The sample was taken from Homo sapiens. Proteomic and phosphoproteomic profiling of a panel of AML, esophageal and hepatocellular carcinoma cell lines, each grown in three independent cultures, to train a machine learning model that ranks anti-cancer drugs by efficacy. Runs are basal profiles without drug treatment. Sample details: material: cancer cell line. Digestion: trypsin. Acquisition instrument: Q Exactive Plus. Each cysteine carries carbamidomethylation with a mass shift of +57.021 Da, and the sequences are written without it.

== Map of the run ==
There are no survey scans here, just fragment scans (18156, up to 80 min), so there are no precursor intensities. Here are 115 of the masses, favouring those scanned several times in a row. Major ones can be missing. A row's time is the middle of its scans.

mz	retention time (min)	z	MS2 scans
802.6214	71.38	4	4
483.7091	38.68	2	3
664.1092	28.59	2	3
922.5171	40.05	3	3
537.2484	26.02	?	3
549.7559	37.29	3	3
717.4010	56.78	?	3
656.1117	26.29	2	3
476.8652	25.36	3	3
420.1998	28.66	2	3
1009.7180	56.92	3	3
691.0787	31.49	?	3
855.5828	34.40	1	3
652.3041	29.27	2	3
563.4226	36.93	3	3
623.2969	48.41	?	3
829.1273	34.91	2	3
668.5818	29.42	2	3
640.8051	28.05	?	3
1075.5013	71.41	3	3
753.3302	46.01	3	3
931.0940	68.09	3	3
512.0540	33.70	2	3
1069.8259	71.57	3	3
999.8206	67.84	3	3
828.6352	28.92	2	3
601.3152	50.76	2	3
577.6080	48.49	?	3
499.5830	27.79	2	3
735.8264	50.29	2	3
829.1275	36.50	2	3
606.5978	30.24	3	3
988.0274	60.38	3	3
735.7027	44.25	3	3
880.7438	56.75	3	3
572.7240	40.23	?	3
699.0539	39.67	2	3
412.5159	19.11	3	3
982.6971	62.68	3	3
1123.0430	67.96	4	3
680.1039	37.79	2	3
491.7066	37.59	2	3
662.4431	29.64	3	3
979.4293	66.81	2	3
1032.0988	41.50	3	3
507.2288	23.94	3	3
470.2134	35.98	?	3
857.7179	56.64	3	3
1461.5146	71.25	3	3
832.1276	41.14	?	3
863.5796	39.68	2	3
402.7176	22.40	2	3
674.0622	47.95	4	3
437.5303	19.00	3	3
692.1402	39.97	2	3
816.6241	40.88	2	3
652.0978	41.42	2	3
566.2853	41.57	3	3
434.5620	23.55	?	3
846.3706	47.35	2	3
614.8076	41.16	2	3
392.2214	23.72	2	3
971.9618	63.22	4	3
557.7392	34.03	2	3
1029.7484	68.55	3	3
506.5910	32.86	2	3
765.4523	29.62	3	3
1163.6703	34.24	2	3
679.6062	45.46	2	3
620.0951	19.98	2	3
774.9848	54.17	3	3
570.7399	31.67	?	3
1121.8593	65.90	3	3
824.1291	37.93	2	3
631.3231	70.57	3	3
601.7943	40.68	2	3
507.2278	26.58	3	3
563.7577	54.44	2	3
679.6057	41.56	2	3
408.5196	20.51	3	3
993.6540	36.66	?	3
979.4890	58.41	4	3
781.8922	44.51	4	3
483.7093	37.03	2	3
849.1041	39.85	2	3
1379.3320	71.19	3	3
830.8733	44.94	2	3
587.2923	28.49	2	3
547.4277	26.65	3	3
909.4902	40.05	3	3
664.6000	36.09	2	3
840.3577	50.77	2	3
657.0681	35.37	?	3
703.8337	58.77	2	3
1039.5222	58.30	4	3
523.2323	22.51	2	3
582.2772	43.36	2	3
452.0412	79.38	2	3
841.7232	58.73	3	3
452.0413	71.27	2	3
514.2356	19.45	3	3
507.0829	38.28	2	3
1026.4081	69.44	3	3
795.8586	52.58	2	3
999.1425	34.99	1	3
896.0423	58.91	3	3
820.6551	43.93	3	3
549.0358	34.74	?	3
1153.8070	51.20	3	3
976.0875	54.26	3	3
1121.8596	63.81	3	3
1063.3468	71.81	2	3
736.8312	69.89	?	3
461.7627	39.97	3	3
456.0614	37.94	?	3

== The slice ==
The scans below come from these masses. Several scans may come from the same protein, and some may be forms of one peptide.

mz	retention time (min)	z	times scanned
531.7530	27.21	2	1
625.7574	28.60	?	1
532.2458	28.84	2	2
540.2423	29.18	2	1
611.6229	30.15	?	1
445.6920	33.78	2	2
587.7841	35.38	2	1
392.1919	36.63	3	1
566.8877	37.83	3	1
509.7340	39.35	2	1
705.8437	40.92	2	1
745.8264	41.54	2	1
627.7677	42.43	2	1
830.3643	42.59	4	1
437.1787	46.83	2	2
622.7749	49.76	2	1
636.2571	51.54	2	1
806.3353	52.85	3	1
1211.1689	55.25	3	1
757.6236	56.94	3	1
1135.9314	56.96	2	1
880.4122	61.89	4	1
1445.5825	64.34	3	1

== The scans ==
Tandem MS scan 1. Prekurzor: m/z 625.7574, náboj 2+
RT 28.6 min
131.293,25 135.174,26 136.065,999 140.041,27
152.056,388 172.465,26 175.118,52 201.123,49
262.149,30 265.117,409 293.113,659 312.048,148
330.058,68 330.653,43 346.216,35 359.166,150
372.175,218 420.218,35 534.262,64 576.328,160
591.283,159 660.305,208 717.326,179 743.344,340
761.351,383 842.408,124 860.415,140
Best hit: YEVTS(+79.97)GGGGTSR (confidence 98%)
Assigned peaks:
y1	175.118
int. VT	201.123
y2	262.149
a2	265.117
b2	293.113
y8-98^2	330.653
y4	420.218
y6	534.262
y7	591.283
y8-98	660.305
y9-98	761.351
y10-98	860.415

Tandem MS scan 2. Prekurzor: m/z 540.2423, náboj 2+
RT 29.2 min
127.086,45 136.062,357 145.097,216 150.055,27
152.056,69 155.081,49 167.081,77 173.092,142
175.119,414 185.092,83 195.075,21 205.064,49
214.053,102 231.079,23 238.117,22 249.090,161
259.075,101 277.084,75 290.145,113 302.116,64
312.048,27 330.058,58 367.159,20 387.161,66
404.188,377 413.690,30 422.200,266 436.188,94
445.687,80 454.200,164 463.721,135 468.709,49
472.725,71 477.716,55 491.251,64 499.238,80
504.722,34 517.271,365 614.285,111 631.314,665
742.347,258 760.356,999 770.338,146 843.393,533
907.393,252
Best hit: ATM(+15.99)Q(+0.98)NLNDR (confidence 99%)
Assigned peaks:
a2	145.097
b2-18	155.081
b2	173.092
y1	175.119
int. TM(+15.99)-18	231.079
int. TM(+15.99)	249.090
int. M(+15.99)Q(+0.98)	277.084
y2	290.145
b3-18	302.116
y3-17	387.161
y3	404.188
y7-64^2	422.200
y7-17^2	445.687
y7^2	454.200
y8-64^2	472.725
y8^2	504.722
y4	517.271
y5-17	614.285
y5	631.314
y6-18	742.347
y6	760.356
y7-64	843.393
y7	907.393

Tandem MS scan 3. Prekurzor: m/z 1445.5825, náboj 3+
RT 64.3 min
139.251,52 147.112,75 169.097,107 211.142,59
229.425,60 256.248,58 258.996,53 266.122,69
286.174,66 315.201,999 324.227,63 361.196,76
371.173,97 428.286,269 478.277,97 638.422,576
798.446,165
Best hit: HQIVTMS(+79.97)NDVSEEESEEEEEDS(+79.97)DEEEVELCPILPAK (confidence 10%); alternatively HQIVTMS(+79.97)NDVSEEES(+79.97)EEEEEDSDEEEVELCPILPAK (confidence 10%); alternatively HQIVTMS(+79.97)NDVS(+79.97)EEESEEEEEDSDEEEVELCPILPAK (confidence 5%); alternatively HQIVTMSNDVS(+79.97)EEESEEEEEDS(+79.97)DEEEVELCPILPAK (confidence 5%)
The site of the modification is ambiguous.
Assigned peaks, taking the likeliest candidate:
y1	147.112
int. PA	169.097
int. PI	211.142
b2	266.122
y3	315.201
int. PIL	324.227
b3-18	361.196
int. LCP	371.173
y4	428.286
b4	478.277
y6	638.422
y7	798.446

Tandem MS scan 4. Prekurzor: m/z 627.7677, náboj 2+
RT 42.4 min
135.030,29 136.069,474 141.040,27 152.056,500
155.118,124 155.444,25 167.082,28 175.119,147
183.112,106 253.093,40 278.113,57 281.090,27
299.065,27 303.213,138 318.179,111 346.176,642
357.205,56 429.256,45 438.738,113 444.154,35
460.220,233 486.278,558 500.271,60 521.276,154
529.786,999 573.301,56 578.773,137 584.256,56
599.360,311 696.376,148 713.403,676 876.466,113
Best hit: S(+79.97)LYNLGGS(+79.97)KR (confidence 99%)
Assigned peaks:
y1	175.119
b2-98	183.112
a2	253.093
int. YN	278.113
b2	281.090
y2	303.213
b3-98	346.176
y7-98^2	357.205
y4-98	429.256
y8-98^2	438.738
b3	444.154
b4-98	460.220
y5-98	486.278
b5-98	573.301
precursor-98^2	578.773
y5	584.256
y6-98	599.360
y7-98	713.403
y8-98	876.466

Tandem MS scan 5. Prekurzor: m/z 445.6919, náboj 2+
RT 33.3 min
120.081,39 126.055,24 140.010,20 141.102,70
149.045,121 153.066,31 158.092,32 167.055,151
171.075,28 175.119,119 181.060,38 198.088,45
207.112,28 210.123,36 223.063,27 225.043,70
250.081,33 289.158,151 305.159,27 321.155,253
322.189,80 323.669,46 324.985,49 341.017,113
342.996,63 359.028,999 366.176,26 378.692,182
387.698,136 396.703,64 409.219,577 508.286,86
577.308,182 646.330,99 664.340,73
Best hit: QSS(+79.97)VSFR (confidence 85%); alternatively QS(+79.97)SVSFR (confidence 10%)
The site of the modification is ambiguous.
Assigned peaks, taking the likeliest candidate:
F immonium	120.081
y1-17	158.092
y1	175.119
b2-18	198.088
y5-98^2	289.158
y2-17	305.159
y2	322.189
precursor-98^2	396.703
y3	409.219
y4	508.286
y5-98	577.308
y6-98	664.340

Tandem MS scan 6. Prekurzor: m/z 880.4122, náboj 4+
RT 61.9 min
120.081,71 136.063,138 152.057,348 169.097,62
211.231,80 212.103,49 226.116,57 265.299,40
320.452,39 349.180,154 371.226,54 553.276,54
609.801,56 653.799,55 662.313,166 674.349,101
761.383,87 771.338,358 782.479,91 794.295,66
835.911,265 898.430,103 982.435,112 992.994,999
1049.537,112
Best hit: S(+79.97)SHYGGSLPNVNQIGSGLAEFQSPLHSPLDSSR (confidence 35%); alternatively SSHYGGS(+79.97)LPNVNQIGSGLAEFQSPLHSPLDSSR (confidence 30%); alternatively SS(+79.97)HYGGSLPNVNQIGSGLAEFQSPLHSPLDSSR (confidence 25%)
The site of the modification is ambiguous.
Assigned peaks, taking the likeliest candidate:
F immonium	120.081
int. PN	212.103
y3	349.180
int. PNVNQ	553.276
b13-98^2	662.313
y6	674.349
y7	761.383
b8-98	771.338
y15^2	835.911
y8	898.430
b10-98	982.435
y19^2	992.994
y20^2	1049.537

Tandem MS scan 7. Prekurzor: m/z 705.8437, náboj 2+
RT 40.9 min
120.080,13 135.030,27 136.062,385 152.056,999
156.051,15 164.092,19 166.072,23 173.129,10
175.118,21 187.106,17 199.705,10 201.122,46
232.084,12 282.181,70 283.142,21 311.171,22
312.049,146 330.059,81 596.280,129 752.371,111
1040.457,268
Best hit: VSLAGACGVGGYGSR (confidence 90%)
Assigned peaks:
y1	175.118
b2	187.106
b3-18	282.181
y6	596.280
y8	752.371
y11	1040.457

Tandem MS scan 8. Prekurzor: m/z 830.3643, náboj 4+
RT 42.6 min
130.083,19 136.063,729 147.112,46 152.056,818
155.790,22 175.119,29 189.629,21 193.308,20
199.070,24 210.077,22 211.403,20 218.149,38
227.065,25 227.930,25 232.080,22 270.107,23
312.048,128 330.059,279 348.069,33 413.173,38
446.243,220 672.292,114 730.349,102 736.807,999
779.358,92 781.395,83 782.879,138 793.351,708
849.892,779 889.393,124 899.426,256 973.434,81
Best hit: SSTHPQHNPNENEILVADTYDQSQS(+79.97)PMAK (confidence 70%); alternatively SSTHPQHNPNENEILVADTYDQS(+79.97)QSPMAK (confidence 20%)
The site of the modification is ambiguous.
Assigned peaks, taking the likeliest candidate:
y1	147.112
y2	218.149
b4	413.173
y4	446.243
b12^2	672.292
y7-98	730.349
b13^2	736.807
b14^2	793.351
b15^2	849.892
b8	889.393
b16^2	899.426
y9-98	973.434

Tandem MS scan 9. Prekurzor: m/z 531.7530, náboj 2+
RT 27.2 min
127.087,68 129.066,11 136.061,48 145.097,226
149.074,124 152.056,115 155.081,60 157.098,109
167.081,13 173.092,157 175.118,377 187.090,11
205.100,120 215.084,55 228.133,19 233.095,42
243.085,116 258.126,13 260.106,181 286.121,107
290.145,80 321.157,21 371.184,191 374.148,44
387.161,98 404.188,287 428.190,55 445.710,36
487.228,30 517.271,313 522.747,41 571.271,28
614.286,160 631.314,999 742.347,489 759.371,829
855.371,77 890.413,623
Relative to scan 2, this peptide measures about 16.98 Da lighter. The peaks in common include that scan's b2, y1, y2, y3, y4 and y5. Shifted by that mass, divided by the ion's charge: scan 2's y7 to 890.413, y7^2 to 445.710.
Best hit: ATMQNLNDR (confidence 99%)
Assigned peaks:
a2	145.097
b2-18	155.081
b2	173.092
y1	175.118
int. TM-28	205.100
int. TM-18	215.084
int. NL	228.133
int. TM	233.095
int. MQ	260.106
b3-18	286.121
y2	290.145
y6-18^2	371.184
int. MQN	374.148
y3-17	387.161
y3	404.188
y7^2	445.710
y8-18^2	487.228
y4	517.271
precursor-18^2	522.747
y5-17	614.286
y5	631.314
y6-17	742.347
y6	759.371
y7	890.413

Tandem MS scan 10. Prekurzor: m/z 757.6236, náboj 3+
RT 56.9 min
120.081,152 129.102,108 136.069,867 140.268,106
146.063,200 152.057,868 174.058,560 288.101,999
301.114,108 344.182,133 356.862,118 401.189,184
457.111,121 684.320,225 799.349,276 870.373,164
Best hit: (+42.01)-MNISGSSCGS(+79.97)PNSADTSSDFK (confidence 55%); alternatively (+42.01)-MNISGSS(+79.97)CGSPNSADTSSDFK (confidence 10%); alternatively (+42.01)-MNISGS(+79.97)SCGSPNSADTSSDFK (confidence 10%); alternatively (+42.01)-MNIS(+79.97)GSSCGSPNSADTSSDFK (confidence 10%)
The site of the modification is ambiguous.
Assigned peaks, taking the likeliest candidate:
F immonium	120.081
y1-18	129.102
a1	146.063
b1	174.058
b2	288.101
b3	401.189
y6	684.320
y7	799.349
y8	870.373

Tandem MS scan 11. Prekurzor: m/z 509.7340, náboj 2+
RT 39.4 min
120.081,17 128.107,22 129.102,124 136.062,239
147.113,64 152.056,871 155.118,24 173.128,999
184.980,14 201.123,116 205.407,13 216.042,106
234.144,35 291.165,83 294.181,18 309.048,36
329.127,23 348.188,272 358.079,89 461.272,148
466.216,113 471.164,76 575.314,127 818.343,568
Best hit: SLY(+79.97)NLGGSK (confidence 99%)
Assigned peaks:
y1-18	129.102
y1	147.113
a2	173.128
b2	201.123
Y(ph) immonium	216.042
y2	234.144
y3	291.165
y4	348.188
int. Y(+79.97)N	358.079
y5	461.272
y8^2	466.216
int. LY(+79.97)N	471.164
y6	575.314
y7	818.343

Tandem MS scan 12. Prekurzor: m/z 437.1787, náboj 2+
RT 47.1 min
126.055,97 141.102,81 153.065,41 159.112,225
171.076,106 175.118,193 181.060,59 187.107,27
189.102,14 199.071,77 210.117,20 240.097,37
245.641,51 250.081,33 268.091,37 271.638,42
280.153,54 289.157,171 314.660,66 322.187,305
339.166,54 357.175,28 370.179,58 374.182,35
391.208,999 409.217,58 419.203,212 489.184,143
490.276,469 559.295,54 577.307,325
Best hit: (-17.03)-QSSVS(+79.97)FR (confidence 99%)
Assigned peaks:
int. SV-28	159.112
a2	171.076
y1	175.118
b2-18	181.060
int. SV	187.107
b2	199.071
y4-98^2	245.641
b3-18	268.091
y5-98^2	289.157
y2	322.187
y3-98	391.208
y3	489.184
y4-98	490.276
y5-98	577.307

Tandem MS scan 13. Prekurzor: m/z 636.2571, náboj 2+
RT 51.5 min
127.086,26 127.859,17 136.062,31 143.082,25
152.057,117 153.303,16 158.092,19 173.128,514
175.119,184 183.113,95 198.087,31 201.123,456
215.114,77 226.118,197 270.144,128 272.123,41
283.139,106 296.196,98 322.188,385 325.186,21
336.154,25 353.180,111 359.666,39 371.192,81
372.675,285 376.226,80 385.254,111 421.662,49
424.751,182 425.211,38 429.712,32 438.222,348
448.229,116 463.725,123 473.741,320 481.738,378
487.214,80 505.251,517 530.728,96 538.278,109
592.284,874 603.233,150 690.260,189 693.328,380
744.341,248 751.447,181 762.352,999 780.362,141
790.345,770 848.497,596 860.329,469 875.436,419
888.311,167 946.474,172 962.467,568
Best hit: ISIS(+79.97)TSGGS(+79.97)FR (confidence 95%)
Assigned peaks:
y1-17	158.092
a2	173.128
y1	175.119
b2-18	183.113
b2	201.123
b3-18	296.196
y2	322.188
y4-98	448.229
y9-98^2	487.214
y5-98	505.251
y10-98^2	530.728
y6-98	592.284
y5	603.233
y6	690.260
y7-98	693.328
y8-98	860.329

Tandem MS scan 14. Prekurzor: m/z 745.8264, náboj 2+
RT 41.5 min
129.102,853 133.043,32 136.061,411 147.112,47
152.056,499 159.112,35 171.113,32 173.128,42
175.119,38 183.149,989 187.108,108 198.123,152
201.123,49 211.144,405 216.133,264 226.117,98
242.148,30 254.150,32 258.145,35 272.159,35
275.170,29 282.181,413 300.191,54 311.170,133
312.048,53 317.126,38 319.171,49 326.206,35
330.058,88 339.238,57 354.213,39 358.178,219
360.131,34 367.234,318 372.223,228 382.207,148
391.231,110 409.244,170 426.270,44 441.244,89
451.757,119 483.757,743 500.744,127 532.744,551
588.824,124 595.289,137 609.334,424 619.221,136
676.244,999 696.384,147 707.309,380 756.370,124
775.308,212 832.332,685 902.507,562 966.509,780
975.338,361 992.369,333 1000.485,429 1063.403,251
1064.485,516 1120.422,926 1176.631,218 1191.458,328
Relative to scan 7, this peptide measures about 79.97 Da heavier. Shared peaks include that scan's b2 and y1. Moved by the same mass: that scan's y6 to 676.244, y8 to 832.332, y11 to 1120.422.
Best hit: VSLAGACGVGGY(+79.97)GSR (confidence 99%)
Assigned peaks:
C(cam) immonium	133.043
a2	159.112
y1	175.119
b2	187.108
int. LAG	242.148
int. SLA-18	254.150
int. SLA	272.159
b3-18	282.181
b3	300.191
int. CGV	317.126
y3	319.171
int. AGAC	360.131
y5	619.221
y6	676.244
y7	775.308
y8	832.332
y9-17	975.338
y9	992.369
y10	1063.403
y11	1120.422
y12	1191.458

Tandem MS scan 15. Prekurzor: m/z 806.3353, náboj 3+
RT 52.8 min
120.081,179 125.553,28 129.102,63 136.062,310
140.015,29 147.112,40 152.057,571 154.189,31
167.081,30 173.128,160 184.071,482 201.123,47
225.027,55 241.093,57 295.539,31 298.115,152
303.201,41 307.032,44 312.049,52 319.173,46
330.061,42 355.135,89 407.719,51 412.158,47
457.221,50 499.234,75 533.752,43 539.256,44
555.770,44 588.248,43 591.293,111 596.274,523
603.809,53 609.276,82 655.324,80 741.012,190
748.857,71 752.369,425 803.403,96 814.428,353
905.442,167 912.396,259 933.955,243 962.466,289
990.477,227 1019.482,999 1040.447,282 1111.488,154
Against scan 7, this peptide measures about 1006.31 Da heavier. Shared peaks include that scan's y6, y8 and y11.
Best hit: S(+79.97)GGGGGGGFGRVS(+79.97)LAGACGVGGYGSR (confidence 99%)
Assigned peaks:
F immonium	120.081
b3-98	184.071
b2	225.027
b4-98	241.093
b5-98	298.115
y3	319.173
b6-98	355.135
b7-98	412.158
y5	539.256
y6	596.274
y8	752.369
y17-98^2	803.403
y19-98^2	905.442
y9	912.396
y20-98^2	933.955
y21-98^2	962.466
y23-98^2	1019.482
y11	1040.447
y12	1111.488

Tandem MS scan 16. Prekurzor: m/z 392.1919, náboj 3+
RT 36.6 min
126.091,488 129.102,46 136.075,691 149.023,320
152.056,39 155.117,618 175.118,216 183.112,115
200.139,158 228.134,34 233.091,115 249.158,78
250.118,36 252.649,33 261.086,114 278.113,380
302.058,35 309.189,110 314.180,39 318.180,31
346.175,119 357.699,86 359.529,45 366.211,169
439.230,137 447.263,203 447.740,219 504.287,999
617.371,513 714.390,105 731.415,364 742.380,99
Compared with scan 11, the neutral mass is about 156.10 Da heavier. Shifted by that mass: scan 11's y3 to 447.263 (y4 here), y4 to 504.287 (y5 here), y5 to 617.371 (y6 here), y6 to 731.415 (y7 here).
Best hit: S(+79.97)LYNLGGSKR (confidence 99%)
Assigned peaks:
Y immonium	136.075
y1	175.118
b2-98	183.112
int. NL-28	200.139
int. NL	228.134
int. YN-28	250.118
y5^2	252.649
int. YN	278.113
y6^2	309.189
b3-98	346.175
y7-17^2	357.699
precursor-98^3	359.529
y7^2	366.211
y8-17^2	439.230
y4	447.263
y8^2	447.740
y5	504.287
y6	617.371
y7-17	714.390
y7	731.415

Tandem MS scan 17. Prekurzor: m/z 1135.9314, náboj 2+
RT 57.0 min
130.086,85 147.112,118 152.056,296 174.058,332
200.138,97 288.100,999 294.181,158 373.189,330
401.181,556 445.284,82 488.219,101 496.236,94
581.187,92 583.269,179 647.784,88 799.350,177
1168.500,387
Best hit: (+42.01)-MNISGSSCGS(+79.97)PNSADTSSDFK (confidence 60%); alternatively (+42.01)-MNISGS(+79.97)SCGSPNSADTSSDFK (confidence 20%); alternatively (+42.01)-MNISGSS(+79.97)CGSPNSADTSSDFK (confidence 15%)
The site of the modification is ambiguous.
Assigned peaks, taking the likeliest candidate:
y1-17	130.086
y1	147.112
b1	174.058
b2	288.100
y2	294.181
a3	373.189
b3	401.181
b4	488.219
y4	496.236
y5	583.269
y13-98^2	647.784
y7	799.350
y11	1168.500

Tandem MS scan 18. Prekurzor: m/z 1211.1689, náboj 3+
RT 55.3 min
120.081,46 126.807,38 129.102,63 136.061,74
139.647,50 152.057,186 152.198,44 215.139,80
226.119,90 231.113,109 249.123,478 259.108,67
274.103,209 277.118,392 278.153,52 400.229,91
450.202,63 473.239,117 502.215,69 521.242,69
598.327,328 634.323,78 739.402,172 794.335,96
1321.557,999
Best hit: EFITGDVEPTDAESEWHS(+79.97)ENEEEEKLAGDMK (confidence 25%); alternatively EFITGDVEPTDAES(+79.97)EWHSENEEEEKLAGDMK (confidence 20%); alternatively EFITGDVEPT(+79.97)DAESEWHSENEEEEKLAGDMK (confidence 10%); alternatively EFIT(+79.97)GDVEPTDAESEWHSENEEEEKLAGDMK (confidence 5%)
The site of the modification is ambiguous.
Assigned peaks, taking the likeliest candidate:
F immonium	120.081
y1-18	129.102
a2	249.123
b2-18	259.108
int. TGD	274.103
b2	277.118
y2	278.153
y4	450.202
b4-18	473.239
y5	521.242
y6	634.323

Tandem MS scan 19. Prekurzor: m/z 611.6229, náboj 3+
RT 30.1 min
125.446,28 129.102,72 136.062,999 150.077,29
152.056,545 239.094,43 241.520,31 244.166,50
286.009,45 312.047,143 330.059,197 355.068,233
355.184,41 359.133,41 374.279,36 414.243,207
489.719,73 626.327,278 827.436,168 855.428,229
Best hit: RGSLPDTQPSQGPST(+79.97)PK (confidence 40%); alternatively RGSLPDTQPSQGPS(+79.97)TPK (confidence 30%); alternatively RGSLPDTQPS(+79.97)QGPSTPK (confidence 20%)
The site of the modification is ambiguous.
Assigned peaks, taking the likeliest candidate:
y1-18	129.102
y2	244.166
b7-18^2	355.184
b4	414.243
y9^2	489.719
b6	626.327
a8	827.436
b8	855.428

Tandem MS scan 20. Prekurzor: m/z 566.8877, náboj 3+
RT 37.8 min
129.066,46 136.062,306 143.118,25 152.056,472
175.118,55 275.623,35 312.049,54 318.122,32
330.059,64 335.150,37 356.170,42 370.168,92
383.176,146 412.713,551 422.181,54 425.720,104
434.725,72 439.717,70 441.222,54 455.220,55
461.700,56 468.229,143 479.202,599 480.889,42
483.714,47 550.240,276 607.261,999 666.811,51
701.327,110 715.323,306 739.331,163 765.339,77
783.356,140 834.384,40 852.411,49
Best hit: TS(+79.97)CRLS(+79.97)GGLGAGSCR (confidence 55%); alternatively T(+79.97)SCRLS(+79.97)GGLGAGSCR (confidence 30%); alternatively T(+79.97)S(+79.97)CRLSGGLGAGSCR (confidence 10%)
The site of the modification is ambiguous.
Assigned peaks, taking the likeliest candidate:
y1	175.118
y5^2	275.623
y2-17	318.122
y2	335.150
y3	422.181
y4	479.202
y5	550.240
y6	607.261
y13-98^2	666.811
y9	834.384

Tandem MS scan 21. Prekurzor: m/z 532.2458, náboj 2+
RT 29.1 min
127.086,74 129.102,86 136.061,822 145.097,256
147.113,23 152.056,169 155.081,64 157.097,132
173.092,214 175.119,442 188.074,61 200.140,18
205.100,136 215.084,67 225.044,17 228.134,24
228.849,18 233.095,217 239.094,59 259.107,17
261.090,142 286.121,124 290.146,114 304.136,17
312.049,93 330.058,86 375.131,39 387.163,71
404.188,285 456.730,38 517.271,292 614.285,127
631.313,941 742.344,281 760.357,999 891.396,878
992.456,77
Against scan 9, the neutral mass is about 0.99 Da heavier. Shared peaks include scan 9's b2, y1, y2, y3, y4 and y5. Moved by the same mass: that scan's y6 to 760.357, y7 to 891.396.
Best hit: ATMQ(+0.98)NLNDR (confidence 99%)
Assigned peaks:
a2	145.097
b2-18	155.081
b2	173.092
y1	175.119
int. NL-28	200.140
int. TM-28	205.100
int. TM-18	215.084
int. NL	228.134
int. TM	233.095
int. MQ(+0.98)	261.090
b3-18	286.121
y2	290.146
b3	304.136
int. MQ(+0.98)N	375.131
y3-17	387.163
y3	404.188
y4	517.271
y5-17	614.285
y5	631.313
y6-18	742.344
y6	760.357
y7	891.396

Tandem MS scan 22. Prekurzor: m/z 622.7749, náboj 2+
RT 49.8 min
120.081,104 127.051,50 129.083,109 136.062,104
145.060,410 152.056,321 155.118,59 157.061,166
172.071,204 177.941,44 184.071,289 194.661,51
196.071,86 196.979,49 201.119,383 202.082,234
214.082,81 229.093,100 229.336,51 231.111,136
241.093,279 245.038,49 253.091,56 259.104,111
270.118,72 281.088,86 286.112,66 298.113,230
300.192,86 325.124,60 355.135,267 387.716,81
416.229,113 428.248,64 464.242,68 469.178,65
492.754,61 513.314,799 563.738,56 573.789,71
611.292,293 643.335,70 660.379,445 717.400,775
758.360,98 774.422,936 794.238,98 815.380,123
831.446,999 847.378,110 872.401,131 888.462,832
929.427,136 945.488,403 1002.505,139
Best hit: SGGGGGGGFGRVS(+79.97)L (confidence 99%)
Assigned peaks:
F immonium	120.081
b2-18	127.051
b2	145.060
int. GGG	172.071
b3-18	184.071
b3	202.082
int. GGGG	229.093
a4	231.111
b4-18	241.093
b4	259.104
y2-18	281.088
b5-18	298.113
y3-98	300.192
b6-18	355.135
y8-98^2	387.716
y9-98^2	416.229
b8-18	469.178
y5-98	513.314
precursor-98^2	573.789
y5	611.292
y6-98	660.379
y7-98	717.400
y6	758.360
y8-98	774.422
y7	815.380
y9-98	831.446
b11	847.378
y8	872.401
y10-98	888.462
y9	929.427
y11-98	945.488
y12-98	1002.505

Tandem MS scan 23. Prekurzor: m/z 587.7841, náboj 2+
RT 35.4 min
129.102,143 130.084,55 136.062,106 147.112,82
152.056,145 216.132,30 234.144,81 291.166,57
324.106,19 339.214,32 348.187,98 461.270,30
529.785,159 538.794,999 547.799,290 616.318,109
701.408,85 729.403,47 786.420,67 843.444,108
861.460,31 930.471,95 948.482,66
Against scan 11, this peptide measures about 156.10 Da heavier. Recurring here: that scan's y1, y2, y3, y4 and y5.
Best hit: RS(+79.97)LYNLGGSK (confidence 99%)
Assigned peaks:
y1-18	129.102
y1-17	130.084
y1	147.112
y2-18	216.132
y2	234.144
y3	291.166
b2	324.106
b3-98	339.214
y4	348.187
y5	461.270
precursor-98^2	538.794
b5-98	616.318
b6-98	729.403
b7-98	786.420
b8-98	843.444
b9-98	930.471

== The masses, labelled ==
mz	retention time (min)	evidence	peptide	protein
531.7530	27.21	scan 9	ATMQNLNDR	KRT17 (or a close relative), a contaminant
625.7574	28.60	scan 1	YEVTS(+79.97)GGGGTSR	DSP
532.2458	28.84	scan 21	ATMQ(+0.98)NLNDR	KRT17 (or a close relative), a contaminant
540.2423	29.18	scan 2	ATM(+15.99)Q(+0.98)NLNDR	KRT17 (or a close relative), a contaminant
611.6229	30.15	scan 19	RGSLPDTQPSQGPST(+79.97)PK (site uncertain)	KIF18B
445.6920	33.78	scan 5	QSS(+79.97)VSFR (site uncertain)	KRT5 (or a close relative), a contaminant
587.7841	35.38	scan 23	RS(+79.97)LYNLGGSK	KRT5 (or a close relative), a contaminant
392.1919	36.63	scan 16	S(+79.97)LYNLGGSKR	KRT5 (or a close relative), a contaminant
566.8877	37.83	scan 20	TS(+79.97)CRLS(+79.97)GGLGAGSCR (site uncertain)	KRT17 (or a close relative), a contaminant
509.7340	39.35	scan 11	SLY(+79.97)NLGGSK	KRT5 (or a close relative), a contaminant
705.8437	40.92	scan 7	VSLAGACGVGGYGSR	KRT5 (or a close relative), a contaminant
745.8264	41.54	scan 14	VSLAGACGVGGY(+79.97)GSR	KRT5 (or a close relative), a contaminant
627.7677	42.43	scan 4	S(+79.97)LYNLGGS(+79.97)KR	KRT5 (or a close relative), a contaminant
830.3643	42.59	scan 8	SSTHPQHNPNENEILVADTYDQSQS(+79.97)PMAK (site uncertain)	RBBP8
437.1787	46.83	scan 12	(-17.03)-QSSVS(+79.97)FR	KRT5 (or a close relative), a contaminant
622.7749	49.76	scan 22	SGGGGGGGFGRVS(+79.97)L	KRT5 (or a close relative), a contaminant
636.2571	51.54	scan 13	ISIS(+79.97)TSGGS(+79.97)FR	KRT5 (or a close relative), a contaminant
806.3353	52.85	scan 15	S(+79.97)GGGGGGGFGRVS(+79.97)LAGACGVGGYGSR	KRT5 (or a close relative), a contaminant
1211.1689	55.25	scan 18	EFITGDVEPTDAESEWHS(+79.97)ENEEEEKLAGDMK (only a guess)	NAP1L4, if the peptide is right
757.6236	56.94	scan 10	(+42.01)-MNISGSSCGS(+79.97)PNSADTSSDFK (uncertain)	RBBP8, if the peptide is right
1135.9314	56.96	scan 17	(+42.01)-MNISGSSCGS(+79.97)PNSADTSSDFK (site uncertain)	RBBP8
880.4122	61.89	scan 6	S(+79.97)SHYGGSLPNVNQIGSGLAEFQSPLHSPLDSSR (site uncertain)	CRTC2
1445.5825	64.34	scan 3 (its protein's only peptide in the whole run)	HQIVTMS(+79.97)NDVSEEESEEEEEDS(+79.97)DEEEVELCPILPAK (only a guess)	NPM3, if the peptide is right (rests on one peptide)

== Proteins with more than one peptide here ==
- Scans 2, 9, 20 and 21: 2 peptides of Keratin, type I cytoskeletal 17 (KRT17, Q04695), a common contaminant. These scans cover residues 27-41 and 86-94 of its 432 residues. 1 of the peptides could also come from a close relative.
- Scans 4, 5, 7, 11, 12, 13, 14, 15, 16, 22 and 23: 8 peptides of Keratin, type II cytoskeletal 5 (KRT5, P13647), a common contaminant. These scans cover residues 4-10 and 38-84 of its 590 residues.
- Scans 8 and 17: 2 peptides of DNA endonuclease RBBP8 (RBBP8, Q99708). These scans cover residues 1-21 and 209-237 of its 897 residues. Scan 10 may belong here too.